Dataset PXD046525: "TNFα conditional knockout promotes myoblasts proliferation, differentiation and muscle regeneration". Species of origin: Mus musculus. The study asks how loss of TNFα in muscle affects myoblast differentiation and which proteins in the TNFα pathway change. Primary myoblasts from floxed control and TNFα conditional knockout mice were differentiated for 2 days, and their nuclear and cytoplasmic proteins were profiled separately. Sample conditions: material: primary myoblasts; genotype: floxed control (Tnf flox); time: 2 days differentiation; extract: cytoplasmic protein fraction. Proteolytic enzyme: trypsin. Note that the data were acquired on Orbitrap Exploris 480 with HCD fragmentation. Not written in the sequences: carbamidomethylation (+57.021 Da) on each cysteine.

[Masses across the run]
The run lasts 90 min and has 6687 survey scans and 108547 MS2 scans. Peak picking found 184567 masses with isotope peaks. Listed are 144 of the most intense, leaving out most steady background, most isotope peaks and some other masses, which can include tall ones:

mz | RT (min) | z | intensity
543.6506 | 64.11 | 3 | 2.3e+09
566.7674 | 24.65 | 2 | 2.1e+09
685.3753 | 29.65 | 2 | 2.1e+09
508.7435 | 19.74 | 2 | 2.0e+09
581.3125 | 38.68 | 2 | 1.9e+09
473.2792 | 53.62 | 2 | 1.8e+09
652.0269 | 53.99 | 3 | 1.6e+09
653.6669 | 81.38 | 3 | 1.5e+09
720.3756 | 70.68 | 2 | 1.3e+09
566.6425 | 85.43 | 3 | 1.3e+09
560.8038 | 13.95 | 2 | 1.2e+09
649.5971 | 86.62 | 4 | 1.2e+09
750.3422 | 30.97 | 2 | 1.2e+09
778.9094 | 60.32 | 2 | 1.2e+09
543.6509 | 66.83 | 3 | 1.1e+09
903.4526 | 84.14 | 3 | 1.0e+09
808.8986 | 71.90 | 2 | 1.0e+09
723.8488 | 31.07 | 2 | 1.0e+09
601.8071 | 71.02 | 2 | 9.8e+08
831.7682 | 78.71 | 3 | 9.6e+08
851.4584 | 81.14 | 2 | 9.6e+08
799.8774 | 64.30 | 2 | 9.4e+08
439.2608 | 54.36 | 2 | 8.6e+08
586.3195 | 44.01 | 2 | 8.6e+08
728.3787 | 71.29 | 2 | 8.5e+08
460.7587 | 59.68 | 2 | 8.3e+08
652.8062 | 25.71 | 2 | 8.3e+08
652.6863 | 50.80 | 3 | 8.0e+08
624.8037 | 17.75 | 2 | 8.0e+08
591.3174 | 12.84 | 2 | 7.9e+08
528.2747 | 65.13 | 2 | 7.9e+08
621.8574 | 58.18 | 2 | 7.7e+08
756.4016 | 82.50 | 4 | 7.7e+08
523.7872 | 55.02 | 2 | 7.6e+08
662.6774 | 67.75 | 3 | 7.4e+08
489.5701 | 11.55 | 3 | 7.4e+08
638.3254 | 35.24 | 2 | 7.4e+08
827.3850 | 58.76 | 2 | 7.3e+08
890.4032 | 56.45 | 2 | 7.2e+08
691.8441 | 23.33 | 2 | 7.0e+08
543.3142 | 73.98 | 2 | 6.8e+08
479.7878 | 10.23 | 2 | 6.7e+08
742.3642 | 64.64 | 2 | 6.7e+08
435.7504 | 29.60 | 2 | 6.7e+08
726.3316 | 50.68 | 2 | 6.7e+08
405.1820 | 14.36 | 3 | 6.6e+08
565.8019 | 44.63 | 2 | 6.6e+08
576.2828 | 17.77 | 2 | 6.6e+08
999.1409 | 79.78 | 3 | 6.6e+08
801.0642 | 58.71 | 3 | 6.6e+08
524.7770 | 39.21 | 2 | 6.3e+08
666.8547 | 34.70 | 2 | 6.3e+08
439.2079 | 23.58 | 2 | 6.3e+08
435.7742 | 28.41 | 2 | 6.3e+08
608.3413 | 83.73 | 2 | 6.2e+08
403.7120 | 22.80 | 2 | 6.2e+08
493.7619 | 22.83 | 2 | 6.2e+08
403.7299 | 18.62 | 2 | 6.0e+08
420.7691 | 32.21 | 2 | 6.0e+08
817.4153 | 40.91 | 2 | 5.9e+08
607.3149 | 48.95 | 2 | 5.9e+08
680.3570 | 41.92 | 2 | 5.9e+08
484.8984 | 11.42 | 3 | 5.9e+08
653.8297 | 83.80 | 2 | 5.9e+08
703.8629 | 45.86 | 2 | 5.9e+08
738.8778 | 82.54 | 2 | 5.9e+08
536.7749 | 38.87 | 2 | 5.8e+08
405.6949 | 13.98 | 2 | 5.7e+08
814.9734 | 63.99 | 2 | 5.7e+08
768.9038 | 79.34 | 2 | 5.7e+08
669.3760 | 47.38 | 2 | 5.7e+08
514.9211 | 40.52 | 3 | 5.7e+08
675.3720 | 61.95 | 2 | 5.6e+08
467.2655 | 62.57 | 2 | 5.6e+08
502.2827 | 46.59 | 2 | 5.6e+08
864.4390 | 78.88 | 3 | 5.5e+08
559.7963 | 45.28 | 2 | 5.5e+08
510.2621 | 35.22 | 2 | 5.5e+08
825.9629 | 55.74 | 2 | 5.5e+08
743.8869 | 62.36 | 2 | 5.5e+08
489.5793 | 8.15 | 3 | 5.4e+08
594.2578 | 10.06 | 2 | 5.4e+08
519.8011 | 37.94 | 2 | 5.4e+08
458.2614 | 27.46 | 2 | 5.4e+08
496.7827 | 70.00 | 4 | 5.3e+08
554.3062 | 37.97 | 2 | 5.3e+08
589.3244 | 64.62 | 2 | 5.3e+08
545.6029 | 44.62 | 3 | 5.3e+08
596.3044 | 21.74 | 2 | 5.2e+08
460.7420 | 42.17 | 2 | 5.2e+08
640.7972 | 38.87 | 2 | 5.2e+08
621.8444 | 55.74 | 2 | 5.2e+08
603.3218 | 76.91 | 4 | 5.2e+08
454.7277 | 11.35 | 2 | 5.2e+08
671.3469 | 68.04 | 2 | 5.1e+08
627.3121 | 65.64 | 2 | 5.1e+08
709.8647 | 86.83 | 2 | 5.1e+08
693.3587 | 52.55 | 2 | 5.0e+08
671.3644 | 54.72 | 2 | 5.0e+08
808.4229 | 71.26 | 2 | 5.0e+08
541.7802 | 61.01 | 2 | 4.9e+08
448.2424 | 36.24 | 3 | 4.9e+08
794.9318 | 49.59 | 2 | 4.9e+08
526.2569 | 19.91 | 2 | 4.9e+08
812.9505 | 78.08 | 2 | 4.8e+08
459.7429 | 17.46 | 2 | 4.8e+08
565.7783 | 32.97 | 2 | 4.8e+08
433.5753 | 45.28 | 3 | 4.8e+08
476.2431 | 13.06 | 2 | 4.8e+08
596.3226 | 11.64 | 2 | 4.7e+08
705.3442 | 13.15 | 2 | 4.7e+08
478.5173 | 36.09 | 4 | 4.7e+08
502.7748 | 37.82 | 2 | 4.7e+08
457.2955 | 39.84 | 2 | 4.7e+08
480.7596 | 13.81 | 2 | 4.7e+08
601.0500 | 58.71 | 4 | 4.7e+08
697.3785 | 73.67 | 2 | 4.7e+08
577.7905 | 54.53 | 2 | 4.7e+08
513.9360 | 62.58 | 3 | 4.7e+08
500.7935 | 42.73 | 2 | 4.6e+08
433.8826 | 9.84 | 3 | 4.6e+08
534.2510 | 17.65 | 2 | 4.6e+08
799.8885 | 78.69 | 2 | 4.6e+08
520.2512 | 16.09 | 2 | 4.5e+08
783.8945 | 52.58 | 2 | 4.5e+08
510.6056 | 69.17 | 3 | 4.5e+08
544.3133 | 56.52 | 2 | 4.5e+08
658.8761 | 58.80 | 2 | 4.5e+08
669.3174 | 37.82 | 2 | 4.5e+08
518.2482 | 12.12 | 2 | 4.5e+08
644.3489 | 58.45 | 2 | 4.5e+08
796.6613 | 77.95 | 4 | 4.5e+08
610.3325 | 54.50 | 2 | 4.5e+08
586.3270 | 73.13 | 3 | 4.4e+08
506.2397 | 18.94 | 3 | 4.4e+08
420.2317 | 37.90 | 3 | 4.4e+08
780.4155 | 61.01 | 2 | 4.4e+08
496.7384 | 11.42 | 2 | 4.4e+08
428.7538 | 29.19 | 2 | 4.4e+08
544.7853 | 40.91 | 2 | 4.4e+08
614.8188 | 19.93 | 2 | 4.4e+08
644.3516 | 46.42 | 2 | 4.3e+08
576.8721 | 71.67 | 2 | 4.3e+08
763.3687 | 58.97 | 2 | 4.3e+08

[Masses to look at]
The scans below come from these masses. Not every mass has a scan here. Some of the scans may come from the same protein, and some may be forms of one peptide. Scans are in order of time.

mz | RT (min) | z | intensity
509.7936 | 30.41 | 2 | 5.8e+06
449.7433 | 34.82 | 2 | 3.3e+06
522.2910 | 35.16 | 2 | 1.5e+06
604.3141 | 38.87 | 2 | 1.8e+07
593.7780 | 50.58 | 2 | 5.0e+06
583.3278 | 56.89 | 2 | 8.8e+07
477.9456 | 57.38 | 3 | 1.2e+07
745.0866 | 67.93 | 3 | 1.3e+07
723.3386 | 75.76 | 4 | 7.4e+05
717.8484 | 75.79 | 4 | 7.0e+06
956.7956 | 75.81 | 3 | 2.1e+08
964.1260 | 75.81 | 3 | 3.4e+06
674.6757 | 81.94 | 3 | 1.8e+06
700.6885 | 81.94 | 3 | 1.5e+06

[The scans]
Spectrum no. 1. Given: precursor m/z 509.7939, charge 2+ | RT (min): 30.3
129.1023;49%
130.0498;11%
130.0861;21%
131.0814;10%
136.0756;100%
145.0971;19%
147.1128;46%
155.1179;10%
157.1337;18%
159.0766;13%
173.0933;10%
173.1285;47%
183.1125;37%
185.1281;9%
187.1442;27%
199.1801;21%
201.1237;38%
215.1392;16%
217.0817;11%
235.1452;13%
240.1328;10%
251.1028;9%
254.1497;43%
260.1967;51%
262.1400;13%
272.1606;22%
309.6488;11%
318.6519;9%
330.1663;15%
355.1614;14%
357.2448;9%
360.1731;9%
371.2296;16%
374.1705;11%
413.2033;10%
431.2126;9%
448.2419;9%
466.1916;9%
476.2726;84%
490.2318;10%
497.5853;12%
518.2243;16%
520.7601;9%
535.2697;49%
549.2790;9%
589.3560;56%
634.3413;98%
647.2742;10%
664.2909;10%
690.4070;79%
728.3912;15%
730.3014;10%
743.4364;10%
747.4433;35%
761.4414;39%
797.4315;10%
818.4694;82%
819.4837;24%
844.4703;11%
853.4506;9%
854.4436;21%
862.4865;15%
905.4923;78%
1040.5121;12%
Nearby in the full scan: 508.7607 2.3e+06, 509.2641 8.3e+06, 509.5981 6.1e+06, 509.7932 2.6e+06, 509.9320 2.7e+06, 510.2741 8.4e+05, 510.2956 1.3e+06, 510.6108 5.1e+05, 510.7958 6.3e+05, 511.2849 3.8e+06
Ions assigned: y1 +K (147.1128) | y2 +D (262.1400) | y4 +SV (448.2419) | y5 +S (535.2697) | y6 +V (634.3413) | y8 +AI (818.4694) | y9 +S (905.4923) | b2 +LS (201.1237) | b3 +A (272.1606) | y1-H2O (129.1023) | y1-NH3 (130.0861) | y4-NH3 (431.2126) | b2-H2O (183.1125) | b3-H2O (254.1497) | a2 (173.1285) | SAIV internal (371.2296)
Sequence: LSAIVSSVDK, probability 99%
Source protein: Ras GTPase-activating-like protein IQGAP1 (Iqgap1, Q9JKF1)

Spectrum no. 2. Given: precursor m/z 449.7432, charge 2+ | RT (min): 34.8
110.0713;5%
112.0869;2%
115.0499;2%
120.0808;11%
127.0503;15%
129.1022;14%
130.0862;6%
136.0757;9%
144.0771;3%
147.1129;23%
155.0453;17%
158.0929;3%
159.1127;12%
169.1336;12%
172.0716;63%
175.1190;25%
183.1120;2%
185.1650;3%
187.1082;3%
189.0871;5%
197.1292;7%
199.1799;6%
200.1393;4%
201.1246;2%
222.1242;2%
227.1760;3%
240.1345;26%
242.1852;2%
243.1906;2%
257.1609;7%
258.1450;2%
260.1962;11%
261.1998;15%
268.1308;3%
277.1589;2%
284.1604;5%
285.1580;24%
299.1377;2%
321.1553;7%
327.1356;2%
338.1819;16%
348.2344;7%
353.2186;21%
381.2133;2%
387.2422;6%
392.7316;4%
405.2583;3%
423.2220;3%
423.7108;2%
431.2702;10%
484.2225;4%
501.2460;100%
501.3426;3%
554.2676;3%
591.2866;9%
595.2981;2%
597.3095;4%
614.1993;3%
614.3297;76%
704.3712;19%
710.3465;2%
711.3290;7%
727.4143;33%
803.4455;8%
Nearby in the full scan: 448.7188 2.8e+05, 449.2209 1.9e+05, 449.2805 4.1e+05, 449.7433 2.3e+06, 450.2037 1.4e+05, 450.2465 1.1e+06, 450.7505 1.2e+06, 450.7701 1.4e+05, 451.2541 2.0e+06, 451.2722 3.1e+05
Ions assigned: y1 +R (175.1190) | y2 +Y (338.1819) | y3 +Y (501.2460) | y4 +L (614.3297) | y5 +L (727.4143) | b2 +GN (172.0716) | b3 +L (285.1580) | y1-NH3 (158.0929) | y2-NH3 (321.1553) | y3-NH3 (484.2225) | y4-NH3 (597.3095) | b2-NH3 (155.0453) | b3-NH3 (268.1308) | b4-NH3 (381.2133) | a2 (144.0771) | a3 (257.1609) | LL-CO internal (199.1799) | LL internal (227.1760) | YY-CO internal (299.1377) | YY internal (327.1356) | immonium R-NH3 (112.0869) | immonium Y (136.0757)
Sequence: GNLLYYR, probability 99%
Source protein: Ras GTPase-activating-like protein IQGAP1 (Iqgap1, Q9JKF1) (or a close relative)

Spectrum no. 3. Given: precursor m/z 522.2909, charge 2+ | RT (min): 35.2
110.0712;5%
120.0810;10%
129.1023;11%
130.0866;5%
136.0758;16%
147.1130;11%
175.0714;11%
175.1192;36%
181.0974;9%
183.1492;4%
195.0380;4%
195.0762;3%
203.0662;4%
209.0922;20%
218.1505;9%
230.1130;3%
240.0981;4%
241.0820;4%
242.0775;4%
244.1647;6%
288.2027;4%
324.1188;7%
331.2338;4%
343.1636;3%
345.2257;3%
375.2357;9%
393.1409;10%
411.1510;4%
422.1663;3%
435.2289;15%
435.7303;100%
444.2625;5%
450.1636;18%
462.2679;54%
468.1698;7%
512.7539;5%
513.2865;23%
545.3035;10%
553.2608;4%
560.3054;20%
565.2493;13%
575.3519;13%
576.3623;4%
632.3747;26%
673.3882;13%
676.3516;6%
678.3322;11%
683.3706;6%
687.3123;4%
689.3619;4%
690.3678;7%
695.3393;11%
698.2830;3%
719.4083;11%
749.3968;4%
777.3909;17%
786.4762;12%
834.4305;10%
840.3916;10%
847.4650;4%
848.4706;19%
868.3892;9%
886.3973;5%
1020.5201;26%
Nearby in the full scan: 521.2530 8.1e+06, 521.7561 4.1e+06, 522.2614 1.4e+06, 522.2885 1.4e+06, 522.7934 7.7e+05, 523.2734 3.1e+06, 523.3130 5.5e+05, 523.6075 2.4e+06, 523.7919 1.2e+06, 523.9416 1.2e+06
Ions assigned: y1 +K (147.1130) | y2 +A (218.1505) | y3 +I (331.2338) | y5 +ND (560.3054) | y6 +I (673.3882) | y7 +L (786.4762) | y1-H2O (129.1023) | y1-NH3 (130.0866) | b2-H2O (240.0981) | b2-NH3 (241.0820) | b6-H2O (695.3393) | a2 (230.1130) | precursor-H2O 2+ (513.2865)
Sequence: QELINDIAK, probability 99%
Source protein: Ras GTPase-activating-like protein IQGAP1 (Iqgap1, Q9JKF1)

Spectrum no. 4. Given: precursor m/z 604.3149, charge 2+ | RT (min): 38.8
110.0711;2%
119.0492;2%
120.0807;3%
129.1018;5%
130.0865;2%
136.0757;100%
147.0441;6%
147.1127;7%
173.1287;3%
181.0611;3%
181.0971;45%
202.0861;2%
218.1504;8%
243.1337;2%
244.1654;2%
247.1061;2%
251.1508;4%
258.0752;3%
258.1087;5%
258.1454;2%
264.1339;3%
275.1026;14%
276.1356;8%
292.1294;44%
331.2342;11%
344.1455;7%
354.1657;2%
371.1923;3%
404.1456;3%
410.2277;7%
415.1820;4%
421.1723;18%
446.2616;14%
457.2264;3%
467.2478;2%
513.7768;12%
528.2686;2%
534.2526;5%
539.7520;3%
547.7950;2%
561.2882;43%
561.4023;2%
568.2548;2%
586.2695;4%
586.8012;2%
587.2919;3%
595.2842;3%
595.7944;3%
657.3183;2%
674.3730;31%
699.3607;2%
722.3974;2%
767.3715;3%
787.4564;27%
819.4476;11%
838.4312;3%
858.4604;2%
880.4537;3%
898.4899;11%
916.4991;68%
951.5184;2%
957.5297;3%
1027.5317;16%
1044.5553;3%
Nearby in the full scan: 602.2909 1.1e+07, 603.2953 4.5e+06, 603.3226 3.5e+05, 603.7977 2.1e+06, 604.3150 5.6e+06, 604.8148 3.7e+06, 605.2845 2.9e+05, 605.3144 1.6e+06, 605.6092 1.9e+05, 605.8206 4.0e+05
Compared with scan 3, the neutral mass is about 164.05 Da heavier. The peaks in common include scan 3's y1, y2 and y3.
Ions assigned: y1 +K (147.1127) | y2 +A (218.1504) | y3 +I (331.2342) | y4 +D (446.2616) | y5 +N[Deamidated] (561.2882) | y6 +I (674.3730) | y7 +L (787.4564) | y8 +E (916.4991) | y9 +Q (1044.5553) | b2 +YQ (292.1294) | b3 +E (421.1723) | b4 +L (534.2526) | y1-H2O (129.1018) | y1-NH3 (130.0865) | y8-H2O (898.4899) | y9-NH3 (1027.5317) | y9-H2O 2+ (513.7768) | b2-NH3 (275.1026) | b3-NH3 (404.1456) | a2 (264.1339) | EL internal (243.1337) | QE internal (258.1087) | IN[Deamidated]D internal (344.1455) | QEL internal (371.1923) | N[Deamidated]DIA internal (415.1820) | LIN[Deamidated]D internal (457.2264) | immonium Y (136.0757)
Sequence: YQELIN[Deamidated]DIAK, probability 99%
Source protein: Ras GTPase-activating-like protein IQGAP1 (Iqgap1, Q9JKF1)

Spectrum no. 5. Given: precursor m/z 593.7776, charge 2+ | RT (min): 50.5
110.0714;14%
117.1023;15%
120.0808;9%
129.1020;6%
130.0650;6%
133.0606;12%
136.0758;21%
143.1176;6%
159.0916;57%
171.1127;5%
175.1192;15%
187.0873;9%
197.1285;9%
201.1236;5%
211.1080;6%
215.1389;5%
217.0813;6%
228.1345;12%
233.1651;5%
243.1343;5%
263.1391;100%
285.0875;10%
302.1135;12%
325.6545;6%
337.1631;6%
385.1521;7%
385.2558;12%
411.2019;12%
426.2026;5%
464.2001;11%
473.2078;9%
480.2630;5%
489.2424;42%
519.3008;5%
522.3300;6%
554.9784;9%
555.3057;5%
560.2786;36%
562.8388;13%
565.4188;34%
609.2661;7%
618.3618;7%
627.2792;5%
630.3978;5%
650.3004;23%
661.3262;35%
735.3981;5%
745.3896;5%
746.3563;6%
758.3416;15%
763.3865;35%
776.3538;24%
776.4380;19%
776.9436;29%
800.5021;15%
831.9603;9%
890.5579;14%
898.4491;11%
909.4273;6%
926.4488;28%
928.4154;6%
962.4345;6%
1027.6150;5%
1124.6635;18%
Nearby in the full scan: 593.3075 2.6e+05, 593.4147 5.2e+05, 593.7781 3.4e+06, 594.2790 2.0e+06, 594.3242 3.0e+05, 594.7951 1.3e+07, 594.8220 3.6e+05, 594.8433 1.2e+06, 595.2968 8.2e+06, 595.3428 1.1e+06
Ions assigned: nothing assigned
Sequence: not identified

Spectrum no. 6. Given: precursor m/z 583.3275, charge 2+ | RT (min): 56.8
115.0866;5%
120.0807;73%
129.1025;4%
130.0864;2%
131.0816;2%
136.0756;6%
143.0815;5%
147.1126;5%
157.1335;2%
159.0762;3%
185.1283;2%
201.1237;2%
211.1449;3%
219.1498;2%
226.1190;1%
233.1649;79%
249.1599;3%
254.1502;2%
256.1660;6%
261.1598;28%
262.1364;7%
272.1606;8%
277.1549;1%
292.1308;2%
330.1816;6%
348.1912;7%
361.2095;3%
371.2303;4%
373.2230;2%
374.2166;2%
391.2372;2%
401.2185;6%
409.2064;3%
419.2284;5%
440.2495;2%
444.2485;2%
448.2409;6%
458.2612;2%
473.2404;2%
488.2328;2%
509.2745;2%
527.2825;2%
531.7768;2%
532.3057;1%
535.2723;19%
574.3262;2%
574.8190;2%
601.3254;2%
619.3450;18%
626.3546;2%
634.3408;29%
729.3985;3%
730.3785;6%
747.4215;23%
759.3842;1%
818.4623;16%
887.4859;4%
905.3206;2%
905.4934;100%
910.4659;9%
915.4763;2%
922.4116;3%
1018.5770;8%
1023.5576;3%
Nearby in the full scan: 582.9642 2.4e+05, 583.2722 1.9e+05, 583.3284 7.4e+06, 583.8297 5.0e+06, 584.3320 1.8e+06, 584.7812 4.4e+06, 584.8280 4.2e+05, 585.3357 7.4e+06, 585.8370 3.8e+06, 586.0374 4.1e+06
Relative to scan 1, the neutral mass is about 147.07 Da heavier. Recurring here: scan 1's y1, y2, y4, y5, y6, y8 and y9. Moved by the same mass: scan 1's b2 to 348.1912 (b3 here), b3 to 419.2284 (b4 here).
Ions assigned: y1 +K (147.1126) | y2 +D (262.1364) | y3 +V (361.2095) | y4 +S (448.2409) | y5 +S (535.2723) | y6 +V (634.3408) | y7 +I (747.4215) | y7 2+ (374.2166) | y8 +A (818.4623) | y9 +S (905.4934) | y10 +L (1018.5770) | b2 +FL (261.1598) | b3 +S (348.1912) | b4 +A (419.2284) | y1-H2O (129.1025) | y1-NH3 (130.0864) | y9-H2O (887.4859) | y9-H2O 2+ (444.2485) | b3-H2O (330.1816) | b4-H2O (401.2185) | a2 (233.1649) | precursor-H2O 2+ (574.3262) | precursor-NH3 2+ (574.8190) | SA-CO internal (131.0816) | AI-CO internal (157.1335) | SA internal (159.0762) | AI internal (185.1283) | LS internal (201.1237) | LSA-H2O internal (254.1502) | LSA internal (272.1606) | SAIV internal (371.2303) | immonium F (120.0807)
Sequence: FLSAIVSSVDK, probability 99%
Source protein: Ras GTPase-activating-like protein IQGAP1 (Iqgap1, Q9JKF1)

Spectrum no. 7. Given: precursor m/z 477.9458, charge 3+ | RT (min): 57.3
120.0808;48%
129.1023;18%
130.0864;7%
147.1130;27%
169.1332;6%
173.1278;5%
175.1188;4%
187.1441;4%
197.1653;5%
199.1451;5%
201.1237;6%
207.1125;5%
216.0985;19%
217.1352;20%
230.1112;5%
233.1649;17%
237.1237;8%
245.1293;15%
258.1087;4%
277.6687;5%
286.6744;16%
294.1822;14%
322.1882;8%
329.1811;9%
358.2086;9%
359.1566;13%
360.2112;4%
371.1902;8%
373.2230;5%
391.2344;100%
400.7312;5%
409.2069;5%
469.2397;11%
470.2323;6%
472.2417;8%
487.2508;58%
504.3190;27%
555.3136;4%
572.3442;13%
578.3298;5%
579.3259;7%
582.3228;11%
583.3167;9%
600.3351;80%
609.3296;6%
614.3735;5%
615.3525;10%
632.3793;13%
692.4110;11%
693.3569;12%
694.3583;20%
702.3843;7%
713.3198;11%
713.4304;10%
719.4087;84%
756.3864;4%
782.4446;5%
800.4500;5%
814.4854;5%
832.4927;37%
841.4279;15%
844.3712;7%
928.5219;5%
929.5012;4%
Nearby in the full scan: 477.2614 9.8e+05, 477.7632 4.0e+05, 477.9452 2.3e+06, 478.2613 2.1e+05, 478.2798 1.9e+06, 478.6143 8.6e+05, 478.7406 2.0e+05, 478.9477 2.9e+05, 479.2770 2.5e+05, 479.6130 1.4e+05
Ions assigned: y1 +K (147.1130) | y2 +F (294.1822) | y3 +P (391.2344) | y4 +L (504.3190) | y5 +Q (632.3793) | y6 +S (719.4087) | y6 2+ (360.2112) | y7 +L (832.4927) | b3 +KTQ (358.2086) | b4 +E (487.2508) | b5 +I (600.3351) | b7 +LS (800.4500) | b7 2+ (400.7312) | b8 +Q (928.5219) | y1-H2O (129.1023) | y1-NH3 (130.0864) | y3-H2O (373.2230) | y5-NH3 (615.3525) | y6-NH3 (702.3843) | y7-H2O (814.4854) | b4-H2O (469.2397) | b5-H2O (582.3228) | b5-NH3 (583.3167) | b7-H2O (782.4446) | a5 (572.3442) | LS-CO internal (173.1278) | LS internal (201.1237) | SQ internal (216.0985) | PF-CO internal (217.1352) | PF internal (245.1293) | QE internal (258.1087) | LSQ internal (329.1811) | TQE internal (359.1566) | QEI internal (371.1902) | TQEI internal (472.2417) | immonium F (120.0808)
Sequence: KTQEILSQLPFK, probability 99%
Source protein: Glutaredoxin-1 (Glrx, Q9QUH0)

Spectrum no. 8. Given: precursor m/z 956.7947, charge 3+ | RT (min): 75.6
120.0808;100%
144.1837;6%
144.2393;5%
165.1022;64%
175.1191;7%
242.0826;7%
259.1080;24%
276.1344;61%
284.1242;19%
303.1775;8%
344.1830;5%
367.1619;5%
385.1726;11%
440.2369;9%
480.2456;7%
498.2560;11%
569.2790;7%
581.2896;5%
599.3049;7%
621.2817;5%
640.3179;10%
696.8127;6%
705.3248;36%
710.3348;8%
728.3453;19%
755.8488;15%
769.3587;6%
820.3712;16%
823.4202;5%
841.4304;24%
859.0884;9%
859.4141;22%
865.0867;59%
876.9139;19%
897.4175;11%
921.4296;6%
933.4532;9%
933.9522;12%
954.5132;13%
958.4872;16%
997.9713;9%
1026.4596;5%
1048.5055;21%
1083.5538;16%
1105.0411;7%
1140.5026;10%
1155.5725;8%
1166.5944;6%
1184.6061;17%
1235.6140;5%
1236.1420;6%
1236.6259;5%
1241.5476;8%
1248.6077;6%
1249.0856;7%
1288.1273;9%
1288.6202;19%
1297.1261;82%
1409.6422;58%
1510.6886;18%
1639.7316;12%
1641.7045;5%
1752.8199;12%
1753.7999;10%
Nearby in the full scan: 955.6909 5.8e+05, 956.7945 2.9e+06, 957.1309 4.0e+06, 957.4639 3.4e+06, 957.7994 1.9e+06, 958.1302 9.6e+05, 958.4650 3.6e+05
Ions assigned: y1 +R (175.1191) | y2 +Q (303.1775) | y3 +H (440.2369) | y4 +E (569.2790) | y5 +A (640.3179) | y6 +E (769.3587) | y7 +Q (897.4175) | y8 +E (1026.4596) | y9 +N (1140.5026) | y10 +T (1241.5476) | y10 2+ (621.2817) | y12 +PA (1409.6422) | y12 2+ (705.3248) | y13 +T (1510.6886) | y13 2+ (755.8488) | y14 +E (1639.7316) | y14 2+ (820.3712) | y15 +L (1752.8199) | y15 2+ (876.9139) | y16 2+ +I (933.4532) | y17 2+ +E (997.9713) | y18 2+ +T (1048.5055) | y19 2+ +L (1105.0411) | y20 2+ +T (1155.5725) | y22 2+ +GE (1248.6077) | y23 2+ +P (1297.1261) | y23 3+ (865.0867) | b2 +FQ (276.1344) | y12-NH3 2+ (696.8127) | y23-H2O 2+ (1288.1273) | y23-NH3 2+ (1288.6202) | b2-NH3 (259.1080) | PGE internal (284.1242) | ETL internal (344.1830) | PGET internal (385.1726) | PGETL internal (498.2560) | PGETLT internal (599.3049) | immonium F (120.0808) | y16 2+ M+1 (933.9522)
Sequence: FQPGETLTEILETPATNEQEAEHQR, probability 99%
Source protein: Ras GTPase-activating-like protein IQGAP1 (Iqgap1, Q9JKF1)

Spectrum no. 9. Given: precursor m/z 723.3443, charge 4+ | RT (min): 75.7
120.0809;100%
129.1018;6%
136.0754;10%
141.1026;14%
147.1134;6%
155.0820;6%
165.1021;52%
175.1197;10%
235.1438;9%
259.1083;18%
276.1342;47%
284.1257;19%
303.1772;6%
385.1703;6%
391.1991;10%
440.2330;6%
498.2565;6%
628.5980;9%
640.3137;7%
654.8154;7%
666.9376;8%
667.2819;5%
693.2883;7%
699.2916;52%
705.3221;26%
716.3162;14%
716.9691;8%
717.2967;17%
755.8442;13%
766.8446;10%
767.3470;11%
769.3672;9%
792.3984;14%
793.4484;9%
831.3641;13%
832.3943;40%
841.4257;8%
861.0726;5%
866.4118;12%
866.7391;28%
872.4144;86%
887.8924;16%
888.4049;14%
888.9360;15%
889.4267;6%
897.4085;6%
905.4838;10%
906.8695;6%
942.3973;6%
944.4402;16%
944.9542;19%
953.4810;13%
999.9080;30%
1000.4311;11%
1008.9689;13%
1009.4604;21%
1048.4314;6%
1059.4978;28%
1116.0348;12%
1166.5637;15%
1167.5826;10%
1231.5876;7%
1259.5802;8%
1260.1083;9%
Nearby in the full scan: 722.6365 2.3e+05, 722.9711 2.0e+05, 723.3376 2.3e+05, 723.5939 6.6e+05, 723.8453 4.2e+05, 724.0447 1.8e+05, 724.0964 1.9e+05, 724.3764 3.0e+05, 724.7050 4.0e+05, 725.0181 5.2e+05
Compared with scan 8, this peptide measures about 21.99 Da heavier. Shared peaks include that scan's b2, y1, y2, y3, y5, y6 and y7. Shifted by that mass, divided by the ion's charge: that scan's y8 to 1048.4314, y12 2+ to 716.3162, y13 2+ to 766.8446, y14 2+ to 831.3641, y15 2+ to 887.8924.
Ions assigned: y1 +R (175.1197) | y2 +Q (303.1772) | y3 +H (440.2330) | y5 +AE (640.3137) | y6 +E (769.3672) | y7 +Q (897.4085) | y8 +E[Cation:Na] (1048.4314) | y12 2+ (716.3162) | y13 2+ +T (766.8446) | y14 2+ +E (831.3641) | y15 2+ +L (887.8924) | y16 2+ +I (944.4402) | y17 2+ +E (1008.9689) | y18 2+ +T (1059.4978) | y19 2+ +L (1116.0348) | y20 2+ +T (1166.5637) | y22 2+ +GE (1259.5802) | y23 3+ +P (872.4144) | b2 +FQ (276.1342) | b2-NH3 (259.1083) | PG internal (155.0820) | PGE internal (284.1257) | PGET internal (385.1703) | PGETL internal (498.2565) | immonium F (120.0809) | y13 2+ M+1 (767.3470)
Sequence: FQPGETLTEILETPATNEQEAEHQR with a sodium ion in place of a proton (+21.982 Da); the site is not settled, probability 90%
Source protein: Ras GTPase-activating-like protein IQGAP1 (Iqgap1, Q9JKF1)

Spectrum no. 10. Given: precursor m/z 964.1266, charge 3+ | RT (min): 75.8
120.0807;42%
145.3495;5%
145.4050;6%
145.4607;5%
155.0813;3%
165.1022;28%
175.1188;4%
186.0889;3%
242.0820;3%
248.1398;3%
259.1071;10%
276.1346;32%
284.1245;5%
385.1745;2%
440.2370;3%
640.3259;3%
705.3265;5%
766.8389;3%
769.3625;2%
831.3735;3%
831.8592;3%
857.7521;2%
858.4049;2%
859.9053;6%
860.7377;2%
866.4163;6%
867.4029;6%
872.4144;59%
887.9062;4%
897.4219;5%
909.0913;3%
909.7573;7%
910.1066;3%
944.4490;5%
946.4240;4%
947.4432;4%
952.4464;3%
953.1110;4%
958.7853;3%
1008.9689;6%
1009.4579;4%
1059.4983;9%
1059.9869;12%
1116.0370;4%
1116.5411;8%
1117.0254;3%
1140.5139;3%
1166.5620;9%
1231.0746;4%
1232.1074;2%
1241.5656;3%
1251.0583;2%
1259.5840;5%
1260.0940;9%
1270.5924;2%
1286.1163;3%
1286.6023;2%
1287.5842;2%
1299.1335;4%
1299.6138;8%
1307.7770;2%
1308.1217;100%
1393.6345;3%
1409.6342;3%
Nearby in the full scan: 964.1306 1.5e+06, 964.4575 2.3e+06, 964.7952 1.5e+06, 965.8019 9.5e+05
The same neutral mass as scan 9, at another charge and at about the same time. A modification may sit on another residue here, which would move the fragments between the two sites. Recurring here: that scan's y15 2+, y16 2+, y17 2+, y18 2+, y19 2+, y20 2+, y22 2+ and y23 3+.
Ions assigned: y1 +R (175.1188) | y3 +HQ (440.2370) | y5 +AE (640.3259) | y6 +E (769.3625) | y7 +Q (897.4219) | y9 +NE (1140.5139) | y10 +T (1241.5656) | y12 +PA (1409.6342) | y12 2+ (705.3265) | y14 2+ +E[Cation:Na]T (831.3735) | y15 2+ +L (887.9062) | y16 2+ +I (944.4490) | y17 2+ +E (1008.9689) | y18 2+ +T (1059.4983) | y19 2+ +L (1116.0370) | y20 2+ +T (1166.5620) | y21 2+ +E (1231.0746) | y22 2+ +G (1259.5840) | y23 2+ +P (1308.1217) | y23 3+ (872.4144) | b2 +FQ (276.1346) | b10 (1116.5411) | y22-NH3 2+ (1251.0583) | y23-H2O 2+ (1299.1335) | y23-NH3 2+ (1299.6138) | b2-NH3 (259.1071) | a2 (248.1398) | PG internal (155.0813) | PGE internal (284.1245) | PGET internal (385.1745) | immonium F (120.0807) | y22 2+ M+1 (1260.0940)
Sequence: FQPGETLTEILETPATNEQEAEHQR plus a sodium ion in place of a proton (+21.982 Da), site not determined, probability 90%
Source protein: Ras GTPase-activating-like protein IQGAP1 (Iqgap1, Q9JKF1)

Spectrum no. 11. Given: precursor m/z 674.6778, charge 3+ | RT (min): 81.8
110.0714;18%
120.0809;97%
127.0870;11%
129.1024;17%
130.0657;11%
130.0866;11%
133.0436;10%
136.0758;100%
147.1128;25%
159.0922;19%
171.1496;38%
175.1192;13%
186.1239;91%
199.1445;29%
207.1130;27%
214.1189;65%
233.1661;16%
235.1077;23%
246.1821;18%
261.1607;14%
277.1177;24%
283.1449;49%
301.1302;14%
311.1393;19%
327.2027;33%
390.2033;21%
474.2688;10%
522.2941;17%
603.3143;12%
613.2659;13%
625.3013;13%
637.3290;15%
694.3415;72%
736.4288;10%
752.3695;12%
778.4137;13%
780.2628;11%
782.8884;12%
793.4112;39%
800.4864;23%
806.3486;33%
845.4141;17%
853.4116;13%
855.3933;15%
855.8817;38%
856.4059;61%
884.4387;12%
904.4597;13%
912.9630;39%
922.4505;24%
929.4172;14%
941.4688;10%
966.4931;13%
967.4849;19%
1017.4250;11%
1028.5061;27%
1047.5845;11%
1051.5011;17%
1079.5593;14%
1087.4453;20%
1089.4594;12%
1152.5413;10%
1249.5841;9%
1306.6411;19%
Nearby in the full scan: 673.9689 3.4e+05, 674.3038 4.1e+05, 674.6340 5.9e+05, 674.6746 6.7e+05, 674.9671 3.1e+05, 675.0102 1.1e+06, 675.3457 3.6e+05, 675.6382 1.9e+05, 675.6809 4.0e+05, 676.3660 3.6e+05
Ions assigned: y1 +K (147.1128) | y2 +V (246.1821) | y4 +FE (522.2941) | y6 +GD (694.3415) | y7 +V (793.4112) | y8 +E (922.4505) | y9 +E (1051.5011) | y10 +T (1152.5413) | y11 +P (1249.5841) | y11 2+ (625.3013) | b2 +NV (214.1189) | b3 +I (327.2027) | b4 +F (474.2688) | b5 +E (603.3143) | y1-H2O (129.1024) | y1-NH3 (130.0866) | a2 (186.1239) | IFE internal (390.2033) | immonium F (120.0809)
Sequence: NVIFEIGPTEEVGDFEVK, probability 99%
Source protein: Ras GTPase-activating-like protein IQGAP1 (Iqgap1, Q9JKF1)

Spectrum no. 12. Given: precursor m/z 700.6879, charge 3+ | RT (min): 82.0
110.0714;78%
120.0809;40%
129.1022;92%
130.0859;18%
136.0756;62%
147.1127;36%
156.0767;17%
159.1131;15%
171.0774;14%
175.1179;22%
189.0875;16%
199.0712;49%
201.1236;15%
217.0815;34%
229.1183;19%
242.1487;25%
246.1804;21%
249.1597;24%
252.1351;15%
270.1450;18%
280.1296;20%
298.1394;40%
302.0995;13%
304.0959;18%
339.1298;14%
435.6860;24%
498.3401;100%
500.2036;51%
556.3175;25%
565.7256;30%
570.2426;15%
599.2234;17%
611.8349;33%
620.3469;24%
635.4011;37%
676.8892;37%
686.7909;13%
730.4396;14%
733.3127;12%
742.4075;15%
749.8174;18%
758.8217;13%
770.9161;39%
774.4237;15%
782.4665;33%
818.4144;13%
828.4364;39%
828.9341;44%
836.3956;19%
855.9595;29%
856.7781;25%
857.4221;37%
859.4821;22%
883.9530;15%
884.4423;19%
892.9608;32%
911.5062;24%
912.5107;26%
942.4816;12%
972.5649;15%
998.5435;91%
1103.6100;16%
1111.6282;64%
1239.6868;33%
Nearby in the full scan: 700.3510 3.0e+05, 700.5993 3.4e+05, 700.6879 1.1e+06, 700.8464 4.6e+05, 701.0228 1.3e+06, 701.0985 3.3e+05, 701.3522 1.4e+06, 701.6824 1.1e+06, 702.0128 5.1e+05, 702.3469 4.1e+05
Ions assigned: y1 +R (175.1179) | y4 +PLL (498.3401) | y5 +H (635.4011) | y6 +F (782.4665) | y7 +E (911.5062) | y8 +S (998.5435) | y9 +L (1111.6282) | y9 2+ (556.3175) | y10 +Q (1239.6868) | y10 2+ (620.3469) | y11 2+ +L (676.8892) | y12 2+ +M (742.4075) | y13 2+ +G (770.9161) | y14 2+ +D (828.4364) | y15 2+ +E (892.9608) | y16 2+ +V (942.4816) | b2 +ES (217.0815) | y10-NH3 2+ (611.8349) | y15-H2O 2+ (883.9530) | y15-NH3 2+ (884.4423) | b2-H2O (199.0712) | b3-H2O (298.1394) | b6-H2O (599.2234) | a2 (189.0875) | LS internal (201.1236) | VE internal (229.1183) | LQ internal (242.1487) | EDG internal (302.0995) | DGM internal (304.0959) | immonium H (110.0714) | immonium F (120.0809) | y14 2+ M+1 (828.9341) | y7 M+1 (912.5107)
Sequence: ESVEDGMLQLSEFHPLLR, probability 99%
Source protein: E3 ubiquitin-protein ligase RNF31 (Rnf31, Q924T7)

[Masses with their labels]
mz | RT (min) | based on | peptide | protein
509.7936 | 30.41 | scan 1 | LSAIVSSVDK | Iqgap1
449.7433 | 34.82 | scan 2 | GNLLYYR | Iqgap1 (or a close relative)
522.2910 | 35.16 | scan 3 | QELINDIAK | Iqgap1
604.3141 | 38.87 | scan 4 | YQELIN[Deamidated]DIAK | Iqgap1
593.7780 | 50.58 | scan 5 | unknown | -
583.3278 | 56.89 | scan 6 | FLSAIVSSVDK | Iqgap1
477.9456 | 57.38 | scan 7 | KTQEILSQLPFK | Glrx
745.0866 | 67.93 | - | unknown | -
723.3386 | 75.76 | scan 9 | FQPGETLTEILETPATNEQEAEHQR plus a sodium ion in place of a proton (+21.982 Da), site not determined | Iqgap1
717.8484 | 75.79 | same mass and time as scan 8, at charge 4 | FQPGETLTEILETPATNEQEAEHQR | Iqgap1
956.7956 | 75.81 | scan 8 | FQPGETLTEILETPATNEQEAEHQR | Iqgap1
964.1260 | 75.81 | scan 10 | FQPGETLTEILETPATNEQEAEHQR and a sodium ion in place of a proton (+21.982 Da), position not fixed by the fragments | Iqgap1
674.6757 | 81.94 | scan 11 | NVIFEIGPTEEVGDFEVK | Iqgap1
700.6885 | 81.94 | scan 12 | ESVEDGMLQLSEFHPLLR | Rnf31

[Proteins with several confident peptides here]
- Scans 1, 2, 3, 4, 6, 8, 9, 10 and 11: 7 peptides of Ras GTPase-activating-like protein IQGAP1 (Iqgap1, Q9JKF1). These scans cover residues 1145-1155, 1188-1194, 1398-1422, 1478-1487 and 1587-1604 of its 1657 residues. 1 of the peptides could also come from a close relative.